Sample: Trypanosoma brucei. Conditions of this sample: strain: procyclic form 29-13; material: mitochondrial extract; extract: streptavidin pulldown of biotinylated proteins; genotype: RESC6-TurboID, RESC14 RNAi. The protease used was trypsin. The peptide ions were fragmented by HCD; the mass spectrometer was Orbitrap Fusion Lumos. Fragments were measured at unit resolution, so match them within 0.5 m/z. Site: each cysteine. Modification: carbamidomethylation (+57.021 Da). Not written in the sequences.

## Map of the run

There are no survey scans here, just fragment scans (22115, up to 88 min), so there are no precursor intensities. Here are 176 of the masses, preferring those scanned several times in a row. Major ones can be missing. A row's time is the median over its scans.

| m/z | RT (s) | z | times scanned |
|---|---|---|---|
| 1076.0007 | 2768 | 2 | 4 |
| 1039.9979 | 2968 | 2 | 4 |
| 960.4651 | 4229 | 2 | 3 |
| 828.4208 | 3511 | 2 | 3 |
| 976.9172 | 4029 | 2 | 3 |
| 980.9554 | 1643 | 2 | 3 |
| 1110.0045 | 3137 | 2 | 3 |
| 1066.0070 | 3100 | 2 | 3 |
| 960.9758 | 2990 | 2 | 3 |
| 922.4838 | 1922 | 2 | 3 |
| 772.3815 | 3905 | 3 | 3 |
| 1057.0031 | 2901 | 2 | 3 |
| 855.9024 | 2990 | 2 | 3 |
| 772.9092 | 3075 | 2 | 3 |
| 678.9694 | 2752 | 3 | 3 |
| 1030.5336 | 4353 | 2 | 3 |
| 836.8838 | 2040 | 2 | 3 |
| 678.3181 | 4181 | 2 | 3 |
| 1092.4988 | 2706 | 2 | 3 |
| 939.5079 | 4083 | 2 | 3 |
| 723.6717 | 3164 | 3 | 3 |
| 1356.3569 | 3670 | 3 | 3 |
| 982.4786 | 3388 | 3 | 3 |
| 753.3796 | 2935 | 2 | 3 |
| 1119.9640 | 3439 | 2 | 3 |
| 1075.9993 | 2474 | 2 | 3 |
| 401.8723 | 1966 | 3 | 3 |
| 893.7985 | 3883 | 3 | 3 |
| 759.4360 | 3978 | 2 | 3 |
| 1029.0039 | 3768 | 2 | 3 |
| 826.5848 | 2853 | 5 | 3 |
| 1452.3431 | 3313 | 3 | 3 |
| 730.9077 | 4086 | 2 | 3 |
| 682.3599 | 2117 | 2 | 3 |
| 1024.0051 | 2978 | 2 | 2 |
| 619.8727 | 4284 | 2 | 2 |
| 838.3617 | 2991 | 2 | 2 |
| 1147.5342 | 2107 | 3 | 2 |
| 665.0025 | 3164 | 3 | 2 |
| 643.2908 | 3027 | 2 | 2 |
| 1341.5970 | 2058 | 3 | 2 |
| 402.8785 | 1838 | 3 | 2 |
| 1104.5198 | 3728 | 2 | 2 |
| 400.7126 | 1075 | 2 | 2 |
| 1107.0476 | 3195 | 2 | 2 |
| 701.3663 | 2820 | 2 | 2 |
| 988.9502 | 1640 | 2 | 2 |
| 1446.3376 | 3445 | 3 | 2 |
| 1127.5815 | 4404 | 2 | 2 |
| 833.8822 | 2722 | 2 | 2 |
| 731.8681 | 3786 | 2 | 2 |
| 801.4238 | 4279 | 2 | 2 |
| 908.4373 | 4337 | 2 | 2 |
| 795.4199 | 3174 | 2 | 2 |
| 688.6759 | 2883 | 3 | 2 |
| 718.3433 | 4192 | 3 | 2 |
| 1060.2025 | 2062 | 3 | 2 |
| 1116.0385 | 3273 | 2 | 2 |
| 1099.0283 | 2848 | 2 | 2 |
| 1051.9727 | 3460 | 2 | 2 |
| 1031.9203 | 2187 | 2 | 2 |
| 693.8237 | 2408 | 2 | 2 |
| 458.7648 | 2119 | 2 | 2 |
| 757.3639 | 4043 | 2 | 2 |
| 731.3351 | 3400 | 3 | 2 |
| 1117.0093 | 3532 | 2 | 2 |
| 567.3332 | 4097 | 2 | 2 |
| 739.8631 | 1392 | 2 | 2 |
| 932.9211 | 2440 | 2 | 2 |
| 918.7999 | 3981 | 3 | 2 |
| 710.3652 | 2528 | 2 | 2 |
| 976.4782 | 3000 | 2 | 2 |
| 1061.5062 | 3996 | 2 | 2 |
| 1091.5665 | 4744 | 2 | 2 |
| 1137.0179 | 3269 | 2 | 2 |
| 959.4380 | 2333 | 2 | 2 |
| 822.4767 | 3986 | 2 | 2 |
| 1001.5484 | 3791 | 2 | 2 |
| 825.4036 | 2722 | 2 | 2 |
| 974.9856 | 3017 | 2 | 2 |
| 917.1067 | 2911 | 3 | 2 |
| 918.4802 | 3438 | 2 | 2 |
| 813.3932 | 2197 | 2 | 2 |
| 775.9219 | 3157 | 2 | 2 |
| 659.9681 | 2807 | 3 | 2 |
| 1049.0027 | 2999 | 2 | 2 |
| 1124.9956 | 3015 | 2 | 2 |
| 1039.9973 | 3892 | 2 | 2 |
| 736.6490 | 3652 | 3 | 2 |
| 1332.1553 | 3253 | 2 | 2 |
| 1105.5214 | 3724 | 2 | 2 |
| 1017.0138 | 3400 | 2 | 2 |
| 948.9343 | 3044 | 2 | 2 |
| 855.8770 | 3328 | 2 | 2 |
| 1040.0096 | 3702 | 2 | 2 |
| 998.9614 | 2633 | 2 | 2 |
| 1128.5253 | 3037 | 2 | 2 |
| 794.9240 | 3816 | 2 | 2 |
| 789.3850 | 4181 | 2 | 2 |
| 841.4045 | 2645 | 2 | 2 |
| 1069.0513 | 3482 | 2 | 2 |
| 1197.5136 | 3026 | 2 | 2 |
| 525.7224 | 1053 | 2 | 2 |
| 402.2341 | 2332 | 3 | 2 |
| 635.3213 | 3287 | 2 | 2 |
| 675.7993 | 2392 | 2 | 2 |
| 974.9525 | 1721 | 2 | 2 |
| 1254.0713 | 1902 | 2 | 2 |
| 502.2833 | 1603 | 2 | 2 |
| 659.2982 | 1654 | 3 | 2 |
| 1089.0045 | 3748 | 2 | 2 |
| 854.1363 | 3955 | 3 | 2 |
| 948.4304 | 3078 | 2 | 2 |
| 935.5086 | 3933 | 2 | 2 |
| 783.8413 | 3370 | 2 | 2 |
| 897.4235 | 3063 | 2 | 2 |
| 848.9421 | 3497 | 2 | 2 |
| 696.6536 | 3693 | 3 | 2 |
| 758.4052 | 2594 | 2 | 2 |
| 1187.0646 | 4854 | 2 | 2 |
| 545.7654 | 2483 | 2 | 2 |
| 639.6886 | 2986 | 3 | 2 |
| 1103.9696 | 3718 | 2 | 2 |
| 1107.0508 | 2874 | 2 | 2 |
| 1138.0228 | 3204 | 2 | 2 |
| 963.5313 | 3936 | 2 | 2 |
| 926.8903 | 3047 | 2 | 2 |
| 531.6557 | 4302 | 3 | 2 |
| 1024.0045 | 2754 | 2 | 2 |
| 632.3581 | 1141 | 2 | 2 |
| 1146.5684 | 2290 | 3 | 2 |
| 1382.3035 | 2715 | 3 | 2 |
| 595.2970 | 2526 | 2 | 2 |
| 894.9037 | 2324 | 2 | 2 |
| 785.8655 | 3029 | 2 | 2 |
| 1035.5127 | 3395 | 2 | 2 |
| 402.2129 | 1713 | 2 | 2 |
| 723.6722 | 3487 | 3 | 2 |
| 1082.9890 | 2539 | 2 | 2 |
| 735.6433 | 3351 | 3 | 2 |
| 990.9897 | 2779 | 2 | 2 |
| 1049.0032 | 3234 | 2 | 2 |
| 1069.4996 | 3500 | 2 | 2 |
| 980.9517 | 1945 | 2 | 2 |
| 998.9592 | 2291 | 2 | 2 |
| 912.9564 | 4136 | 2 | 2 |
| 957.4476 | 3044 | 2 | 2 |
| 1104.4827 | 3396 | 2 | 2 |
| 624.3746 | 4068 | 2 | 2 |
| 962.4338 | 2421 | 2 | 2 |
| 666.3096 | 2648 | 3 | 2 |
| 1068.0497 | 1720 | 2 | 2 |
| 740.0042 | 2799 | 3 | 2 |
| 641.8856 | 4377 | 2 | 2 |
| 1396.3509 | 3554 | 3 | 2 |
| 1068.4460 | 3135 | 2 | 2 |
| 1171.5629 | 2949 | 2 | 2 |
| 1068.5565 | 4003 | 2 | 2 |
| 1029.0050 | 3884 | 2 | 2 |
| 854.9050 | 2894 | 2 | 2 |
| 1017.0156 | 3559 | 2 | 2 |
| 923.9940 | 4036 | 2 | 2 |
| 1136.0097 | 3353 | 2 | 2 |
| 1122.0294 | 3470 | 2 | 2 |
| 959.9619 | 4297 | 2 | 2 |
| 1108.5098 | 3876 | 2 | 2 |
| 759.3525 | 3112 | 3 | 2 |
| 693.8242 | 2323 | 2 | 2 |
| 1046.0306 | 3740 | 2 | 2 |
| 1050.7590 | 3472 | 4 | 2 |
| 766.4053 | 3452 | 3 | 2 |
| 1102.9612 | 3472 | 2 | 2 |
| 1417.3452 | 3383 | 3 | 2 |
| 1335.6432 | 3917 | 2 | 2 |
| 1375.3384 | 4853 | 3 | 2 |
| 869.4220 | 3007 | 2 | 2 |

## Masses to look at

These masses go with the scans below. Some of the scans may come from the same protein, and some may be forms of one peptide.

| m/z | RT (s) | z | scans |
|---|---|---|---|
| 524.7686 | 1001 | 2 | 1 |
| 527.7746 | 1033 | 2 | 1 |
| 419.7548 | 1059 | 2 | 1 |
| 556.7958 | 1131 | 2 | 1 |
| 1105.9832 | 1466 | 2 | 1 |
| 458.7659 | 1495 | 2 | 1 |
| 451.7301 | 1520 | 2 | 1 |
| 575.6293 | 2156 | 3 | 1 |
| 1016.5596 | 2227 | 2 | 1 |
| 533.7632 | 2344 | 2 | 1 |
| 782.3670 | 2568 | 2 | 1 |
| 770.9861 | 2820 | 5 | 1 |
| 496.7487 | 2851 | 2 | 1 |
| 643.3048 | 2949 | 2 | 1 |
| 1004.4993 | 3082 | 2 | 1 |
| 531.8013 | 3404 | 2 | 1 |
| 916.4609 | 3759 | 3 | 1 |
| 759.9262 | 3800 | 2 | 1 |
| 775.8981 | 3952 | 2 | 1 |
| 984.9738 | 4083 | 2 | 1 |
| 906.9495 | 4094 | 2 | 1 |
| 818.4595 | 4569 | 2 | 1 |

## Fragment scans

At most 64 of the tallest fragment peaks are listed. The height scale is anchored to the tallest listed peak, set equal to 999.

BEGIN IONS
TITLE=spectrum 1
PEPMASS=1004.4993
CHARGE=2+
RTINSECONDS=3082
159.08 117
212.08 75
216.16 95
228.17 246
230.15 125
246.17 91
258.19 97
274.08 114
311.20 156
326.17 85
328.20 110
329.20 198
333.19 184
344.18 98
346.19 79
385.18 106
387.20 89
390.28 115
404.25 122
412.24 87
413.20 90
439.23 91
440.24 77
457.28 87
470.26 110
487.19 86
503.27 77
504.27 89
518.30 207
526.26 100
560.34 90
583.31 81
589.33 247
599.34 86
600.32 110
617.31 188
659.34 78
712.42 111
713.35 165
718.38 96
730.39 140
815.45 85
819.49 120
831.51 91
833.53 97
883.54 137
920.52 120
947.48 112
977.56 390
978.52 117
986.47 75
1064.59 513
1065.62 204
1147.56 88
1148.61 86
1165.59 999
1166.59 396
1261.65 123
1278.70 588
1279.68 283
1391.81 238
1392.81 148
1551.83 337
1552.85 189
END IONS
Fragment assignments: none
ID: no confident match

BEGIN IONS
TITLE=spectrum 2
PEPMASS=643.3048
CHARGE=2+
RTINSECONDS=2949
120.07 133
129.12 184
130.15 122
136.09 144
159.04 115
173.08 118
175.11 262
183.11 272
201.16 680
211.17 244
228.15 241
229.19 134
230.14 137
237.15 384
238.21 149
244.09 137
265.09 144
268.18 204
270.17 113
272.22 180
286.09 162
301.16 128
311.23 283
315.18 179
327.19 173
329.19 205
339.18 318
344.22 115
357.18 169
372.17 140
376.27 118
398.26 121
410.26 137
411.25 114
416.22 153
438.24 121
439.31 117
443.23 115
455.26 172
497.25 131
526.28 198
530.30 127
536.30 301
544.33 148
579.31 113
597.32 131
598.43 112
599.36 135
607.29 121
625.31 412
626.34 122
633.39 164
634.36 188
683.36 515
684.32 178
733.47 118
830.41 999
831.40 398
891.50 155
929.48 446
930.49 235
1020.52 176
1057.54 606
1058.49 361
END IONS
Fragment assignments:
| m/z | ion |
|---|---|
| 120.07 | Imm-F |
| 175.11 | y1+ |
| 201.16 | a2+ |
| 211.17 | b2-H2O+ |
| 229.19 | b2+ |
| 268.18 | b3-H2O+ |
| 272.22 | y2-NH3+ |
| 286.09 | b3+ |
| 329.19 | a4+ |
| 339.18 | b4-H2O+ |
| 357.18 | b4+ |
| 376.27 | y3+ |
| 438.24 | b5-H2O+ |
| 536.30 | y4+ |
| 634.36 | prec-H2O++ |
| 683.36 | y5+ |
| 684.32 | y5+ iso1 |
| 830.41 | y6+ |
| 831.40 | y6+ iso1 |
| 929.48 | y7+ |
| 930.49 | y7+ iso1 |
| 1057.54 | y9+ |
| 1058.49 | y9+ iso1 |
ID: EVGAVFFCSNR
Certainty: firm

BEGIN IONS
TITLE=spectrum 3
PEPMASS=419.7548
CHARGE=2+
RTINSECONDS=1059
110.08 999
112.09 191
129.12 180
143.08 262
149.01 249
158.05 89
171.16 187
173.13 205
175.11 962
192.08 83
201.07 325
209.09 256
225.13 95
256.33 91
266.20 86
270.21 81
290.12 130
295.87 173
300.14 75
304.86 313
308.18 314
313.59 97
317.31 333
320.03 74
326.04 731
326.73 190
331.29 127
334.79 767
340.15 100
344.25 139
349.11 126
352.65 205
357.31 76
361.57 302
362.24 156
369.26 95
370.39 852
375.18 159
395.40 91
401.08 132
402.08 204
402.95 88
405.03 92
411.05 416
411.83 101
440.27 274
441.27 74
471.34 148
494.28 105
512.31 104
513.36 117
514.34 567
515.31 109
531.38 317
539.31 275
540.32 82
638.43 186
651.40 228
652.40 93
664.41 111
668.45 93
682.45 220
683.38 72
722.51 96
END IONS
Fragment assignments: none
ID: no reliable match

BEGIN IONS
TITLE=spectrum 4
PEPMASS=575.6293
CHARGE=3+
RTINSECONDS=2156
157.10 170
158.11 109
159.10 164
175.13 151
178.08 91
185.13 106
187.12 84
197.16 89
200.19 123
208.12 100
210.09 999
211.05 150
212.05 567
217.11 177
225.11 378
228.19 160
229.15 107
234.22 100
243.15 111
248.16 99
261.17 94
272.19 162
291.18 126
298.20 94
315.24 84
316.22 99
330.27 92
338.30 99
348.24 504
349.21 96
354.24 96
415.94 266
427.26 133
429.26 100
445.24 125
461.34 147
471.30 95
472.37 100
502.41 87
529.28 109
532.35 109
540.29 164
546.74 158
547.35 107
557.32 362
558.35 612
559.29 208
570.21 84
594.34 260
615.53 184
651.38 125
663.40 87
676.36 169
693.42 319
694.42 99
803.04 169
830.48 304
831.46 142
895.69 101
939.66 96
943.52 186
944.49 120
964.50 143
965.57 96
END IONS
Fragment assignments:
| m/z | ion |
|---|---|
| 157.10 | y1-H2O+ |
| 175.13 | y1+ |
| 197.16 | a2+ |
| 225.11 | b2+ |
| 338.30 | y2+ |
| 354.24 | b3+ |
| 472.37 | y7++ |
| 529.28 | y8++ |
| 557.32 | b10-H2O++ |
| 570.21 | b5+ |
| 594.34 | y4+ |
| 676.36 | y5-NH3+ |
| 693.42 | y5+ |
| 830.48 | y6+ |
| 831.46 | y6+ iso1 |
| 943.52 | y7+ |
| 944.49 | y7+ iso1 |
ID: SHEESVILHVQQYR
Certainty: firm

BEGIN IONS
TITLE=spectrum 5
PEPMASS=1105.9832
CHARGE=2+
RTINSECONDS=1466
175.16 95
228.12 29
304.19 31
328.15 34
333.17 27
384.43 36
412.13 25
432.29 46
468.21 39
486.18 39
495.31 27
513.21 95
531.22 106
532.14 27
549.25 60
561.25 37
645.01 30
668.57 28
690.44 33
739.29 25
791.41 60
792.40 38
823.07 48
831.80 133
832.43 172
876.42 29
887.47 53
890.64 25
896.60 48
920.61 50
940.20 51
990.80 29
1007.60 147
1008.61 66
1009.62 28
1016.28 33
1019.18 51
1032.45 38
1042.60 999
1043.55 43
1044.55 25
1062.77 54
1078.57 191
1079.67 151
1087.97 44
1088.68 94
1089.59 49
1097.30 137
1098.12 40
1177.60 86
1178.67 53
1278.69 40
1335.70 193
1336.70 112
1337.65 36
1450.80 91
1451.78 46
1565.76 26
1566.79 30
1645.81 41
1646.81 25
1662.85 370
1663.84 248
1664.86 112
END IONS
Fragment assignments:
| m/z | ion |
|---|---|
| 175.16 | b2+ or y1+ |
| 304.19 | y2+ |
| 333.17 | b4+ |
| 432.29 | y3+ |
| 531.22 | b6-H2O+ |
| 532.14 | b6-H2O+ iso1 |
| 549.25 | b6+ |
| 561.25 | y4+ |
| 668.57 | y12++ |
| 690.44 | y5+ |
| 791.41 | y6+ |
| 792.40 | y6+ iso1 |
| 831.80 | y15++ |
| 876.42 | b9+ |
| 887.47 | y16-H2O++ |
| 896.60 | y16++ |
| 920.61 | y7+ |
| 940.20 | y17++ |
| 1007.60 | y8+ |
| 1008.61 | y8+ iso1 |
| 1062.77 | y20++ |
| 1078.57 | y9+ |
| 1079.67 | y9+ iso1 |
| 1097.30 | prec-H2O++ |
| 1177.60 | y10+ |
| 1178.67 | y10+ iso1 |
| 1278.69 | y11+ |
| 1335.70 | y12+ |
| 1336.70 | y12+ iso1 |
| 1450.80 | y13+ |
| 1451.78 | y13+ iso1 |
| 1565.76 | y14+ |
| 1566.79 | y14+ iso1 |
| 1645.81 | y15-NH3+ |
| 1646.81 | y15-NH3+ iso1 |
| 1662.85 | y15+ |
| 1663.84 | y15+ iso1 |
ID: SSGTSEPDDGTVASETEEKER
Certainty: firm

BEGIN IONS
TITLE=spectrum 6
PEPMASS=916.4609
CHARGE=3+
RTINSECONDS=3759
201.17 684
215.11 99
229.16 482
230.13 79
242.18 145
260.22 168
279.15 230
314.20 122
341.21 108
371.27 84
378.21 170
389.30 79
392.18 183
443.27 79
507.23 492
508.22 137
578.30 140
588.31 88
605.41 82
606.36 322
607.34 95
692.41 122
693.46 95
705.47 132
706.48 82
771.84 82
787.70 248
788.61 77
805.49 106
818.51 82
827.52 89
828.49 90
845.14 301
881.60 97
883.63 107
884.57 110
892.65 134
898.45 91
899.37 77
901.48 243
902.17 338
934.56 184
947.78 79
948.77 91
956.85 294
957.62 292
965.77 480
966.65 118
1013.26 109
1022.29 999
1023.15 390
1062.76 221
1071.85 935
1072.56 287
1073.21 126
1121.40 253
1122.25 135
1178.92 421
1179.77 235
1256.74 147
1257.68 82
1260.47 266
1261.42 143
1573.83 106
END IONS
Fragment assignments:
| m/z | ion |
|---|---|
| 201.17 | a2+ |
| 229.16 | b2+ |
| 242.18 | y2-H2O+ |
| 260.22 | y2+ |
| 371.27 | y3-H2O+ |
| 389.30 | y3+ |
| 392.18 | b3+ |
| 507.23 | b4+ |
| 508.22 | b4+ iso1 |
| 578.30 | a5+ |
| 588.31 | b5-H2O+ or y5-NH3+ |
| 605.41 | y5+ |
| 606.36 | b5+ |
| 607.34 | b5+ iso1 |
| 692.41 | y6+ |
| 705.47 | b6+ |
| 787.70 | y14++ |
| 805.49 | y7+ |
| 818.51 | b7+ |
| 845.14 | y15++ |
| 892.65 | y16-H2O++ |
| 898.45 | b16-H2O++ |
| 901.48 | y16++ |
| 934.56 | y8+ |
| 965.77 | y17++ |
| 1013.26 | y18-H2O++ |
| 1022.29 | y18++ |
| 1062.76 | y19-H2O++ or y9+ |
| 1071.85 | y19++ |
| 1121.40 | y20++ |
| 1178.92 | y21++ |
| 1256.74 | y11+ |
| 1257.68 | y11+ iso1 |
| 1260.47 | y22++ |
| 1573.83 | y14+ |
ID: DLYDVVLQLDSTEGHKELSSEEIK
Certainty: firm

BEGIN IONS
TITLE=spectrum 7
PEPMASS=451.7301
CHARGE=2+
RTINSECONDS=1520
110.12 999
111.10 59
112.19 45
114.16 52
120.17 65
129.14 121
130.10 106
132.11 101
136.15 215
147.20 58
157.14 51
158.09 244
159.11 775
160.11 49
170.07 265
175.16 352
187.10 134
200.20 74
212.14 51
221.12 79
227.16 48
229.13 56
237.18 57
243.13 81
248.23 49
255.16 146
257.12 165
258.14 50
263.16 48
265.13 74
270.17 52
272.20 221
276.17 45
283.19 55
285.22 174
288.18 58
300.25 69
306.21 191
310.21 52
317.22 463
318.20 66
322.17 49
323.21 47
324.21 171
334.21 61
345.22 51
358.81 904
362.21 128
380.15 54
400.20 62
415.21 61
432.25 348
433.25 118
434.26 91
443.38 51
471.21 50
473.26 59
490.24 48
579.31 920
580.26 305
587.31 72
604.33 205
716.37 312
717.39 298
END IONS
Fragment assignments:
| m/z | ion |
|---|---|
| 110.12 | Imm-H |
| 120.17 | Imm-F |
| 157.14 | y1-H2O+ |
| 158.09 | y1-NH3+ |
| 159.11 | a2+ |
| 170.07 | b2-NH3+ |
| 175.16 | y1+ |
| 187.10 | b2+ |
| 229.13 | y2-NH3+ |
| 300.25 | y3-NH3+ |
| 306.21 | b3-H2O+ |
| 317.22 | y3+ |
| 324.21 | b3+ |
| 358.81 | y6++ |
| 415.21 | y4-NH3+ |
| 432.25 | y4+ |
| 433.25 | y4+ iso1 |
| 471.21 | b4+ |
| 579.31 | y5+ |
| 580.26 | y5+ iso1 |
| 716.37 | y6+ |
ID: SVHFDAAR
Certainty: firm

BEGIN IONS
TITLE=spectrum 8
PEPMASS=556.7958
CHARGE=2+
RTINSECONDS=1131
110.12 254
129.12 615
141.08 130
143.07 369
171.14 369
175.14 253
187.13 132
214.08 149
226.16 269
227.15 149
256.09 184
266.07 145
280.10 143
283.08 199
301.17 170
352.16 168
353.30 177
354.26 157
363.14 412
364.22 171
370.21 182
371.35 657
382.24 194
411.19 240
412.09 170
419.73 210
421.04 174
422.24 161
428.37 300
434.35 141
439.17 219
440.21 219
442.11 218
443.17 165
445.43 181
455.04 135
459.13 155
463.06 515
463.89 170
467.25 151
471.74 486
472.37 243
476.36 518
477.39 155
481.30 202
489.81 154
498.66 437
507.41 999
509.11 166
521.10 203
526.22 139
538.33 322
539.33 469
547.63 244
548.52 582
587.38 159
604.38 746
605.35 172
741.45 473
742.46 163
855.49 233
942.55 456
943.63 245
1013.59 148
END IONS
Fragment assignments:
| m/z | ion |
|---|---|
| 110.12 | Imm-H |
| 143.07 | a2+ |
| 171.14 | b2+ |
| 175.14 | y1+ |
| 363.14 | y3+ |
| 371.35 | y6++ |
| 428.37 | y7++ |
| 471.74 | y8++ |
| 476.36 | y4+ |
| 477.39 | y4+ iso1 |
| 481.30 | a5+ |
| 507.41 | y9++ |
| 587.38 | y5-NH3+ |
| 604.38 | y5+ |
| 605.35 | y5+ iso1 |
| 741.45 | y6+ |
| 742.46 | y6+ iso1 |
| 855.49 | y7+ |
| 942.55 | y8+ |
| 943.63 | y8+ iso1 |
| 1013.59 | y9+ |
ID: VASNHQLSTR
Certainty: firm

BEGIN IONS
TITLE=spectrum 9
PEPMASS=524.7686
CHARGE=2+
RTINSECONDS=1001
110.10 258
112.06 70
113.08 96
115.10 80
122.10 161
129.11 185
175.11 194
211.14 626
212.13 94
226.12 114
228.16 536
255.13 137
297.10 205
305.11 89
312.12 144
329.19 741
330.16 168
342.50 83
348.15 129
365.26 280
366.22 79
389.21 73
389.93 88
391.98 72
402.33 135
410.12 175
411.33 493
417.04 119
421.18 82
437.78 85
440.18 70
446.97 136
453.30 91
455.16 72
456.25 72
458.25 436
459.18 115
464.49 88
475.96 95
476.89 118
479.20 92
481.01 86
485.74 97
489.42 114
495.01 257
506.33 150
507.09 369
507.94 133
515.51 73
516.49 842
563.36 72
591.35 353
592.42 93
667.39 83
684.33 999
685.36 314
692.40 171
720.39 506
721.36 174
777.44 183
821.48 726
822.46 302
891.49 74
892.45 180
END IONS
Fragment assignments:
| m/z | ion |
|---|---|
| 110.10 | Imm-H |
| 175.11 | y1+ |
| 211.14 | b2-NH3+ |
| 228.16 | b2+ |
| 255.13 | y2-NH3+ |
| 329.19 | y3+ |
| 348.15 | b3-NH3+ |
| 365.26 | b3+ |
| 366.22 | b3+ iso1 |
| 389.21 | b7++ |
| 411.33 | y7++ |
| 440.18 | y4-H2O+ |
| 458.25 | y4+ |
| 459.18 | y4+ iso1 |
| 489.42 | y8++ |
| 563.36 | a5+ |
| 591.35 | b5+ |
| 592.42 | b5+ iso1 |
| 684.33 | y6+ |
| 685.36 | y6+ iso1 |
| 692.40 | a6+ |
| 720.39 | b6+ |
| 721.36 | b6+ iso1 |
| 777.44 | b7+ |
| 821.48 | y7+ |
| 822.46 | y7+ iso1 |
ID: ARHPEEGPR
Certainty: firm

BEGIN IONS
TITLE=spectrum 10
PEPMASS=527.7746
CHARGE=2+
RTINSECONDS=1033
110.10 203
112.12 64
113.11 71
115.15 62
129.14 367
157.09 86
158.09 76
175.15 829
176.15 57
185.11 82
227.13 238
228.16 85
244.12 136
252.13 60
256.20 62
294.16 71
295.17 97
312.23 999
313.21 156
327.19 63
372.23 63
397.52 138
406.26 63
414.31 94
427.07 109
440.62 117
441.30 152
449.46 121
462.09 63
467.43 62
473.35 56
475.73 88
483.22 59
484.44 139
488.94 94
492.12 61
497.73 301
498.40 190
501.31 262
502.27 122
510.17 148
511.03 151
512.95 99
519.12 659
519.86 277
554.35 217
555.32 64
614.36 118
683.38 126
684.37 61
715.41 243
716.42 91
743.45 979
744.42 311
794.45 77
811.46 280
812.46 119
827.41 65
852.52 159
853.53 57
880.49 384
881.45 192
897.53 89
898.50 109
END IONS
Fragment assignments:
| m/z | ion |
|---|---|
| 110.10 | Imm-H |
| 157.09 | y1-H2O+ |
| 175.15 | y1+ |
| 227.13 | b2-NH3+ |
| 244.12 | b2+ |
| 294.16 | y2-H2O+ |
| 295.17 | y2-NH3+ |
| 312.23 | y2+ |
| 372.23 | b3+ |
| 406.26 | y6++ |
| 441.30 | y3+ |
| 473.35 | a4+ |
| 483.22 | b4-H2O+ |
| 484.44 | y7++ |
| 501.31 | b4+ |
| 519.12 | prec-H2O++ |
| 554.35 | y4+ |
| 555.32 | y4+ iso1 |
| 614.36 | b5+ |
| 683.38 | y5+ |
| 684.37 | y5+ iso1 |
| 715.41 | a6+ |
| 743.45 | b6+ |
| 744.42 | b6+ iso1 |
| 794.45 | y6-NH3+ |
| 811.46 | y6+ |
| 812.46 | y6+ iso1 |
| 852.52 | a7+ |
| 880.49 | b7+ |
| 881.45 | b7+ iso1 |
ID: SRQELEHR
Certainty: firm

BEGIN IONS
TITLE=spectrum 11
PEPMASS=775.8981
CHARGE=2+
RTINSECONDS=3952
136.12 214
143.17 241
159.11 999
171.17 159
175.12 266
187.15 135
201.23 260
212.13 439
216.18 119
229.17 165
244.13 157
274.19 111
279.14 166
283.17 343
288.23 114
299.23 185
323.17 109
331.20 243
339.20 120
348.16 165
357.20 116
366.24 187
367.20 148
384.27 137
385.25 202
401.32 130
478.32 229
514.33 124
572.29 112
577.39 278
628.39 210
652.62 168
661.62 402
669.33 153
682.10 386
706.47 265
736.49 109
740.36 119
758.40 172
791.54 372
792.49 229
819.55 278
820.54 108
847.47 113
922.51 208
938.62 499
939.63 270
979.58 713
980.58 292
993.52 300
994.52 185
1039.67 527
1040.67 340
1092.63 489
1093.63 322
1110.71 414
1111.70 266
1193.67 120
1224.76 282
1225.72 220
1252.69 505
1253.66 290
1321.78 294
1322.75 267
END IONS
Fragment assignments:
| m/z | ion |
|---|---|
| 143.17 | a2+ |
| 171.17 | b2+ |
| 175.12 | y1+ |
| 274.19 | y2+ |
| 299.23 | b3+ |
| 331.20 | y3+ |
| 478.32 | y4+ |
| 572.29 | b5+ |
| 577.39 | y5+ |
| 706.47 | y6+ |
| 819.55 | y7+ |
| 820.54 | y7+ iso1 |
| 979.58 | y8+ |
| 980.58 | y8+ iso1 |
| 1092.63 | y9+ |
| 1093.63 | y9+ iso1 |
| 1252.69 | y10+ |
| 1253.66 | y10+ iso1 |
ID: GIQCLCLEVFGVR
Certainty: firm

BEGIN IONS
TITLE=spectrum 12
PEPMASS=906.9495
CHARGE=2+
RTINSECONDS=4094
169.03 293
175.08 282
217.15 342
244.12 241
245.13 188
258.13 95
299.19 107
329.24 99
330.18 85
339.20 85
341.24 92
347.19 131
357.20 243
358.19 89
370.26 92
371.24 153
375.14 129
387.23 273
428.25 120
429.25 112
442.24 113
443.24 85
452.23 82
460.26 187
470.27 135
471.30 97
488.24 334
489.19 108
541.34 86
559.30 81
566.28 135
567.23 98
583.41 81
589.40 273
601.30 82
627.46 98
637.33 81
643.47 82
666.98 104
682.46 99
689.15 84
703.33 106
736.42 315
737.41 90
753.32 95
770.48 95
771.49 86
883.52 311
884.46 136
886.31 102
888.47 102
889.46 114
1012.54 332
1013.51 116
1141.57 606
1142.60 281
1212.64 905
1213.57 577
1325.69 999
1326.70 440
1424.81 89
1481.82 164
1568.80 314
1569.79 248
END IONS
Fragment assignments:
| m/z | ion |
|---|---|
| 175.08 | y1+ |
| 217.15 | a2+ |
| 245.13 | b2+ |
| 370.26 | y3-NH3+ |
| 371.24 | b4-H2O+ |
| 387.23 | y3+ |
| 460.26 | a5+ |
| 470.27 | b5-H2O+ or y4-H2O+ |
| 488.24 | y4+ or b5+ |
| 583.41 | b6-H2O+ |
| 589.40 | y5+ |
| 601.30 | b6+ |
| 736.42 | y6+ |
| 737.41 | y6+ iso1 |
| 883.52 | y7+ |
| 884.46 | y7+ iso1 |
| 1012.54 | y8+ |
| 1013.51 | y8+ iso1 |
| 1141.57 | y9+ |
| 1142.60 | y9+ iso1 |
| 1212.64 | y10+ |
| 1213.57 | y10+ iso1 |
| 1325.69 | y11+ |
| 1326.70 | y11+ iso1 |
| 1424.81 | y12+ |
| 1481.82 | y13+ |
| 1568.80 | y14+ |
| 1569.79 | y14+ iso1 |
ID: LMSGVLAEEFFTTPDR
Certainty: firm

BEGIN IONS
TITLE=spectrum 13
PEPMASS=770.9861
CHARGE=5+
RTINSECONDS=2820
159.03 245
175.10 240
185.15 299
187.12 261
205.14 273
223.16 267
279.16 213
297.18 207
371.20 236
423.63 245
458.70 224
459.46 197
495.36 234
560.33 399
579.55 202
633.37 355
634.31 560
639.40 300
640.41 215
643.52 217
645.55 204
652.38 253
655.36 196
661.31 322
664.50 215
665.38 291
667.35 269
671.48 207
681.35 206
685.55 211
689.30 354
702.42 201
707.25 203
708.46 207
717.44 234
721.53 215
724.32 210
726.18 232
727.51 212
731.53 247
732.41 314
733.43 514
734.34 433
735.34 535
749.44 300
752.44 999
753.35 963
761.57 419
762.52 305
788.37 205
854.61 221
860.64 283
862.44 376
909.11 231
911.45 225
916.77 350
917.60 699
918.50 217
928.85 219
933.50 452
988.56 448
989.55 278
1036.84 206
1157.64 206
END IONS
Fragment assignments:
| m/z | ion |
|---|---|
| 175.10 | y1+ |
| 187.12 | b2+ |
| 732.41 | b7-NH3+ |
| 733.43 | y6+ |
| 749.44 | b7+ |
| 860.64 | y25+++ |
| 862.44 | y7+ |
| 917.60 | b9+ |
| 918.50 | b9+ iso1 |
| 933.50 | y8+ |
| 988.56 | b10+ |
| 989.55 | b10+ iso1 |
ID: ADYKPSSPAALGLGGIAVHSSPSHGFVQNAAESQQQSR with an M+1 precursor
Certainty: good

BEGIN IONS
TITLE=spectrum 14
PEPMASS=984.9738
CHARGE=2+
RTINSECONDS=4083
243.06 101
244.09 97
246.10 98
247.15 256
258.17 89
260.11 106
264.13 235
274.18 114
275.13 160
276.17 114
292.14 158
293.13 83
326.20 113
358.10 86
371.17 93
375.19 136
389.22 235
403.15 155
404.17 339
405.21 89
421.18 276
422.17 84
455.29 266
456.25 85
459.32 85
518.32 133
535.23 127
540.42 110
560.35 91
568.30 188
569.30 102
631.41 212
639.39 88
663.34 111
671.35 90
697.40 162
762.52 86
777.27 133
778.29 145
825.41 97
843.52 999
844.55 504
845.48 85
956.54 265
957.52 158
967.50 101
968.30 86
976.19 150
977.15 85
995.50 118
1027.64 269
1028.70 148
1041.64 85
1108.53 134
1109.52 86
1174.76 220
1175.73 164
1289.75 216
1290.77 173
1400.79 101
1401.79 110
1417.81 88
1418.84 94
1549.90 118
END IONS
Fragment assignments:
| m/z | ion |
|---|---|
| 258.17 | y2-H2O+ |
| 264.13 | a2+ |
| 274.18 | b2-H2O+ |
| 275.13 | b2-NH3+ |
| 276.17 | y2+ |
| 292.14 | b2+ |
| 389.22 | y3+ |
| 403.15 | b3-H2O+ |
| 404.17 | b3-NH3+ |
| 405.21 | b3-NH3+ iso1 |
| 421.18 | b3+ |
| 422.17 | b3+ iso1 |
| 518.32 | y4+ |
| 535.23 | b4-NH3+ |
| 631.41 | y5+ |
| 663.34 | b5-NH3+ |
| 777.27 | b6-H2O+ |
| 778.29 | b6-NH3+ |
| 843.52 | y7+ |
| 844.55 | y7+ iso1 |
| 956.54 | y8+ |
| 957.52 | y8+ iso1 |
| 976.19 | prec-H2O++ |
| 995.50 | b8-H2O+ |
| 1027.64 | y9+ |
| 1028.70 | y9+ iso1 |
| 1108.53 | b9-H2O+ |
| 1174.76 | y10+ |
| 1175.73 | y10+ iso1 |
| 1289.75 | y11+ |
| 1290.77 | y11+ iso1 |
| 1417.81 | y12+ |
| 1418.84 | y12+ iso1 |
ID: QYEMQDFALPDLELEK
Certainty: firm

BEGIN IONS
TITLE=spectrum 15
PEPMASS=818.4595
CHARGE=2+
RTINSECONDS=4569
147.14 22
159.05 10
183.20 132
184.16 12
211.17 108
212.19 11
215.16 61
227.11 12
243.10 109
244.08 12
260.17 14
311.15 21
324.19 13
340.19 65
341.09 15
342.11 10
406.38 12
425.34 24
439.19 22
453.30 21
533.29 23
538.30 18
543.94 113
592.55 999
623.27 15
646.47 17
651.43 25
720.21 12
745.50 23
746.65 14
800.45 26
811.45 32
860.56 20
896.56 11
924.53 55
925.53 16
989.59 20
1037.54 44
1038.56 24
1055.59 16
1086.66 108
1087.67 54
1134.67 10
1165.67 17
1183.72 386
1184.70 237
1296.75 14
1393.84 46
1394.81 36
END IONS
Fragment assignments:
| m/z | ion |
|---|---|
| 147.14 | y1+ |
| 215.16 | a2+ |
| 243.10 | b2+ |
| 340.19 | b3+ |
| 425.34 | a4+ |
| 453.30 | b4+ |
| 533.29 | y4+ |
| 543.94 | y9++ |
| 592.55 | y10++ |
| 646.47 | y5+ |
| 745.50 | y6+ |
| 1086.66 | y9+ |
| 1087.67 | y9+ iso1 |
| 1165.67 | y10-H2O+ |
| 1183.72 | y10+ |
| 1184.70 | y10+ iso1 |
| 1393.84 | y12+ |
| 1394.81 | y12+ iso1 |
ID: LEPLPPEDVLCLLK
Certainty: firm

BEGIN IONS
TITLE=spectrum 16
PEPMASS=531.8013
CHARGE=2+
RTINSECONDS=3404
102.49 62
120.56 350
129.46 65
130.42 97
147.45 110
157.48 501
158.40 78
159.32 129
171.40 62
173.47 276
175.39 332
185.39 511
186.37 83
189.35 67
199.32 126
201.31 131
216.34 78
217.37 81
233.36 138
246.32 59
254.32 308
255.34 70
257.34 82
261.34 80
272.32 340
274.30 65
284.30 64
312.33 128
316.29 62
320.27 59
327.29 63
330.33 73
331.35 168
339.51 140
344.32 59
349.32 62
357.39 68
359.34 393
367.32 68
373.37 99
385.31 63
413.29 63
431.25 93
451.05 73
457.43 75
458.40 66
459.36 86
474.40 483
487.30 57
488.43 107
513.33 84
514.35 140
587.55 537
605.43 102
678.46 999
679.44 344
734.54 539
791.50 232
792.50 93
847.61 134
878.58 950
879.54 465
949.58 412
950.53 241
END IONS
Fragment assignments:
| m/z | ion |
|---|---|
| 175.39 | y1+ |
| 185.39 | b2+ |
| 246.32 | y2+ |
| 254.32 | b3-H2O+ |
| 257.34 | y5-H2O++ |
| 272.32 | b3+ |
| 357.39 | a4+ |
| 359.34 | y3+ |
| 367.32 | b4-H2O+ |
| 385.31 | b4+ |
| 457.43 | y4-NH3+ |
| 474.40 | y4+ |
| 513.33 | y5-H2O+ |
| 514.35 | b5-H2O+ or y5-NH3+ |
| 678.46 | y6+ |
| 679.44 | y6+ iso1 |
| 791.50 | y7+ |
| 792.50 | y7+ iso1 |
| 878.58 | y8+ |
| 879.54 | y8+ iso1 |
| 949.58 | y9+ |
| 950.53 | y9+ iso1 |
ID: IASLFGDLAR
Certainty: firm

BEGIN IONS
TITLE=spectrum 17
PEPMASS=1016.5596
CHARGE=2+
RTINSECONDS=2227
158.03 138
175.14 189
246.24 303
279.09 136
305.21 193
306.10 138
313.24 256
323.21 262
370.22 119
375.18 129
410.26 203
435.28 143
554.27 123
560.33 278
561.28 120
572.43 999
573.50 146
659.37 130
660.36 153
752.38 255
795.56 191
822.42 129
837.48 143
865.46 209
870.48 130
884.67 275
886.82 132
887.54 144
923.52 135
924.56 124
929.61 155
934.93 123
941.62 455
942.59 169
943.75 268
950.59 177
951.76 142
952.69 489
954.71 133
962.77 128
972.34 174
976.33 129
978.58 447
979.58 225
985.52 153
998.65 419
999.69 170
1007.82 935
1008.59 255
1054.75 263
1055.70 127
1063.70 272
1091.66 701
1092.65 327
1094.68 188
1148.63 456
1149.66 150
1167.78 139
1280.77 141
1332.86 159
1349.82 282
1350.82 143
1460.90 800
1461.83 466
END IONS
Fragment assignments:
| m/z | ion |
|---|---|
| 435.28 | b3+ |
| 572.43 | y5+ |
| 573.50 | y5+ iso1 |
| 752.38 | b6+ |
| 837.48 | a7+ |
| 865.46 | b7+ |
| 884.67 | y8+ |
| 941.62 | y9+ |
| 942.59 | y9+ iso1 |
| 943.75 | b17++ |
| 950.59 | a8+ |
| 978.58 | b8+ |
| 979.58 | b8+ iso1 |
| 1007.82 | prec-H2O++ |
| 1054.75 | y10+ |
| 1055.70 | y10+ iso1 |
| 1063.70 | a9+ |
| 1091.66 | b9+ |
| 1092.65 | b9+ iso1 |
| 1148.63 | b10+ |
| 1149.66 | b10+ iso1 |
| 1167.78 | y11+ |
| 1280.77 | y12+ |
| 1332.86 | b12+ |
| 1460.90 | b13+ |
| 1461.83 | b13+ iso1 |
ID: YRDTSEIILGPSKPSQIK
Certainty: firm

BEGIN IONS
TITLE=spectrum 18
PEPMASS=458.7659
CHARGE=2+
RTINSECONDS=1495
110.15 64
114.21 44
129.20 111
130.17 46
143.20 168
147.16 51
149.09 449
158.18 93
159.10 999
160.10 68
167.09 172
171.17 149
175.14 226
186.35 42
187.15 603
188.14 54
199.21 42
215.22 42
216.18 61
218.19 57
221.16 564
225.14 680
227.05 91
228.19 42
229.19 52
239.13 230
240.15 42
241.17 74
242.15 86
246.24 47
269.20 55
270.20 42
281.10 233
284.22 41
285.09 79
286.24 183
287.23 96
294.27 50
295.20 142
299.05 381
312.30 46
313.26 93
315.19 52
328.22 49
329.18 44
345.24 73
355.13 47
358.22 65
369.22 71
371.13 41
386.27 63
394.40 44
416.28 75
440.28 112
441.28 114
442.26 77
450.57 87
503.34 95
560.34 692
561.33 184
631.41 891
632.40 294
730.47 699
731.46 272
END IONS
Fragment assignments:
| m/z | ion |
|---|---|
| 158.18 | y1-NH3+ |
| 159.10 | a2+ |
| 175.14 | y1+ |
| 187.15 | b2+ |
| 229.19 | y2-NH3+ |
| 246.24 | y2+ |
| 286.24 | b3+ |
| 328.22 | y3-NH3+ |
| 345.24 | y3+ |
| 386.27 | a5+ |
| 416.28 | y4+ |
| 503.34 | y5+ |
| 560.34 | y6+ |
| 561.33 | y6+ iso1 |
| 631.41 | y7+ |
| 632.40 | y7+ iso1 |
| 730.47 | y8+ |
| 731.46 | y8+ iso1 |
ID: SVVAGSAVAR
Certainty: firm

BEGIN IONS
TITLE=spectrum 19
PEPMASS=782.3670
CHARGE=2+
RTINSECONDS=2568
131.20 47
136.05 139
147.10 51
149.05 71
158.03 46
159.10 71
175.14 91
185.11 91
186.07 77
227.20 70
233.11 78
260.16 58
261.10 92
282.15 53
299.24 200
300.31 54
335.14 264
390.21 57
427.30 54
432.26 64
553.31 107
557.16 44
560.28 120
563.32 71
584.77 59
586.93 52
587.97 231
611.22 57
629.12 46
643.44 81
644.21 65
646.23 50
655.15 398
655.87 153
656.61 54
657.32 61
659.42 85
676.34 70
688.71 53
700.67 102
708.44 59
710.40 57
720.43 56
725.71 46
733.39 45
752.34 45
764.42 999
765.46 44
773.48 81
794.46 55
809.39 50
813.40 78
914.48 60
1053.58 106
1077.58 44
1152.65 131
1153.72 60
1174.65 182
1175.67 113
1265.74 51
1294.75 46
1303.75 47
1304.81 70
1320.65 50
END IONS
Fragment assignments:
| m/z | ion |
|---|---|
| 158.03 | y1-NH3+ |
| 175.14 | y1+ |
| 233.11 | a2+ |
| 261.10 | b2+ |
| 335.14 | y2+ |
| 390.21 | b3+ |
| 563.32 | y4+ |
| 587.97 | y9++ |
| 643.44 | y10-H2O++ |
| 676.34 | y5+ |
| 700.67 | y11++ |
| 733.39 | b6-H2O+ |
| 773.48 | prec-H2O++ |
| 813.40 | y6+ |
| 914.48 | y7+ |
| 1077.58 | y8+ |
| 1174.65 | y9+ |
| 1175.67 | y9+ iso1 |
| 1303.75 | y10+ |
ID: YPEPYTHIIDCR
Certainty: firm

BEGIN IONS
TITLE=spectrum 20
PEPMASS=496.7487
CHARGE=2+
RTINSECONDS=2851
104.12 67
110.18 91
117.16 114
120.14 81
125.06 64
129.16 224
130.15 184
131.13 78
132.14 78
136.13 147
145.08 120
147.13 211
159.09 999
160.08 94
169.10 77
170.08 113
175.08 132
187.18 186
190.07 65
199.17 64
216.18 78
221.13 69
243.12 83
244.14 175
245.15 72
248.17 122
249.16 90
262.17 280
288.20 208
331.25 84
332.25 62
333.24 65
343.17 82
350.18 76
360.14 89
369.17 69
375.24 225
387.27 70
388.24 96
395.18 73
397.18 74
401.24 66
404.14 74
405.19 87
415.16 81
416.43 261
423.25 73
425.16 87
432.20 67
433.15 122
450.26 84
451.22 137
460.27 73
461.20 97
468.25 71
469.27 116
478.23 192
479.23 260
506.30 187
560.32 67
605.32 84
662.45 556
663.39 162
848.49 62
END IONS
Fragment assignments:
| m/z | ion |
|---|---|
| 104.12 | Imm-M |
| 117.16 | a2+ |
| 129.16 | y1-H2O+ |
| 145.08 | b2+ |
| 147.13 | y1+ |
| 159.09 | Imm-W |
| 244.14 | y2-H2O+ |
| 262.17 | y2+ |
| 331.25 | b3+ |
| 360.14 | a4+ |
| 375.24 | y3+ |
| 388.24 | b4+ |
| 469.27 | b5-H2O+ |
| 506.30 | y4+ |
| 605.32 | y5+ |
| 662.45 | y6+ |
| 663.39 | y6+ iso1 |
| 848.49 | y7+ |
ID: SGWGVMIDK
Certainty: firm

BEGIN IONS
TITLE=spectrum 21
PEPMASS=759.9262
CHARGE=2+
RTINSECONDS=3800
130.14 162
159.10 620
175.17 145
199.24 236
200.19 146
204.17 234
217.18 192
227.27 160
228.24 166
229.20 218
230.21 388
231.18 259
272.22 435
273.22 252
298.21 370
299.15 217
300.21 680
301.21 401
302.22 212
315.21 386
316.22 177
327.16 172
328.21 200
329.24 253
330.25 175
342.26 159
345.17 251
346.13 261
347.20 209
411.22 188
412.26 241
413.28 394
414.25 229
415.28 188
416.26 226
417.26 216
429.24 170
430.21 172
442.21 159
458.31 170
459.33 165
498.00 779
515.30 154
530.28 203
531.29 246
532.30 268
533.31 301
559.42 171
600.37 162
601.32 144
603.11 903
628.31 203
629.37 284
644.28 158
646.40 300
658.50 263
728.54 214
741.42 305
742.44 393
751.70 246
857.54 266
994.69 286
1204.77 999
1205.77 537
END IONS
Fragment assignments:
| m/z | ion |
|---|---|
| 175.17 | y1+ |
| 298.21 | b2-NH3+ |
| 315.21 | b2+ |
| 412.26 | b3+ |
| 498.00 | y8++ |
| 603.11 | y10++ |
| 629.37 | y5+ |
| 728.54 | y6+ |
| 857.54 | y7+ |
| 994.69 | y8+ |
| 1204.77 | y10+ |
| 1205.77 | y10+ iso1 |
ID: WQPLHEVEVLLR
Certainty: firm

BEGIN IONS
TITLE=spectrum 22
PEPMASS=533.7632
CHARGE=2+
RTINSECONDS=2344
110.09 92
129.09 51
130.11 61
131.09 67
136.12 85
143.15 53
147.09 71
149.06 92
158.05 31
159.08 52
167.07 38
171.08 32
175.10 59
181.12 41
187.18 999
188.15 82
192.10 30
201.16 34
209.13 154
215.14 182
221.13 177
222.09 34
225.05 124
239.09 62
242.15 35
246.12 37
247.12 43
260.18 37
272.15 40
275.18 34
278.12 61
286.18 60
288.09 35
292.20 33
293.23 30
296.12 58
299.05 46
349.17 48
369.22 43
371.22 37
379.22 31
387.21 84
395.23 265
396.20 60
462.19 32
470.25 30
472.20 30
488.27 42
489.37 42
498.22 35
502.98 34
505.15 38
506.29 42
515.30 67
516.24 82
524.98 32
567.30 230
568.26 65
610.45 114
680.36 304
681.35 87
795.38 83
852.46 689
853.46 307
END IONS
Fragment assignments:
| m/z | ion |
|---|---|
| 136.12 | Imm-Y |
| 175.10 | y1+ |
| 187.18 | a2+ |
| 215.14 | b2+ |
| 272.15 | b3+ |
| 369.22 | b4-H2O+ |
| 387.21 | b4+ |
| 395.23 | y3+ |
| 396.20 | y3+ iso1 |
| 567.30 | y5+ |
| 568.26 | y5+ iso1 |
| 680.36 | y6+ |
| 681.35 | y6+ iso1 |
| 795.38 | y7+ |
| 852.46 | y8+ |
| 853.46 | y8+ iso1 |
ID: TLGDIGDYGR
Certainty: firm

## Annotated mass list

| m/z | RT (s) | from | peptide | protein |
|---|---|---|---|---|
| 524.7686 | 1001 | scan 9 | ARHPEEGPR | Tb06.30P15.560 |
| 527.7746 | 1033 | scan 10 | SRQELEHR | Uncharacterized protein (Q38BP8) |
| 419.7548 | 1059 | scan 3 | unknown | - |
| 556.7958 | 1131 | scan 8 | VASNHQLSTR | Uncharacterized protein (Q38F80) |
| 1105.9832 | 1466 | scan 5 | SSGTSEPDDGTVASETEEKER | Uncharacterized protein (Q38BP8) |
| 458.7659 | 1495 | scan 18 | SVVAGSAVAR | Uncharacterized protein (Q38BP8) |
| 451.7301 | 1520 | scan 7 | SVHFDAAR | Uncharacterized protein (Q38BP8) |
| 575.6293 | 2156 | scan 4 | SHEESVILHVQQYR | Uncharacterized protein (Q38BP8) |
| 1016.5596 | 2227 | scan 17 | YRDTSEIILGPSKPSQIK | Flagellum targeting protein kharon1 (Q38A80) |
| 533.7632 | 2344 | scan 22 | TLGDIGDYGR | Mitochondrial intermediate peptidase, putative (Q389Z4) |
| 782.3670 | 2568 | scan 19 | YPEPYTHIIDCR | Tb06.30P15.560 |
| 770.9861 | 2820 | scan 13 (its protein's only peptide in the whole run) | ADYKPSSPAALGLGGIAVHSSPSHGFVQNAAESQQQSR with an M+1 precursor | RNA editing complex protein MP61 (Q38EZ2) (rests on one peptide) |
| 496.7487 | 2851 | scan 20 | SGWGVMIDK | Uncharacterized protein (Q38BP8) |
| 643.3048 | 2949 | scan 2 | EVGAVFFCSNR | Uncharacterized protein (Q38BP8) |
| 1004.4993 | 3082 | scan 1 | unknown | - |
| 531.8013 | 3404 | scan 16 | IASLFGDLAR | Uncharacterized protein (Q38BP8) |
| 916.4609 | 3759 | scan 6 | DLYDVVLQLDSTEGHKELSSEEIK | Mitochondrial intermediate peptidase, putative (Q389Z4) |
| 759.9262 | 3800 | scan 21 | WQPLHEVEVLLR | Uncharacterized protein (Q38BP8) |
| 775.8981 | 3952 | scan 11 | GIQCLCLEVFGVR | Mitochondrial intermediate peptidase, putative (Q389Z4) |
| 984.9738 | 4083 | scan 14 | QYEMQDFALPDLELEK | Tb06.30P15.560 |
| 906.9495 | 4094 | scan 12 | LMSGVLAEEFFTTPDR | Uncharacterized protein (Q38BP8) |
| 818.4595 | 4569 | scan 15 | LEPLPPEDVLCLLK | Uncharacterized protein (Q38BP8) |

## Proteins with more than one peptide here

- Scans 2, 4, 5, 7, 10, 12, 15, 16, 18, 20 and 21: 11 peptides of Uncharacterized protein (Tb10.70.3940, Q38BP8). These scans cover residues 306-319, 489-510, 516-523, 529-539, 783-790, 849-864, 1303-1311, 1543-1563, 1600-1613 and 1647-1656 of its 1802 residues.
- Scans 6, 11 and 22: 3 peptides of Mitochondrial intermediate peptidase, putative (Tb10.6k15.0490, Q389Z4). These scans cover residues 145-168, 322-334 and 561-570 of its 675 residues.
- Scans 9, 14 and 19: 3 peptides of Rhodanese domain-containing protein (Tb06.30P15.560, Q586G5). These scans cover residues 76-87 and 215-239 of its 247 residues.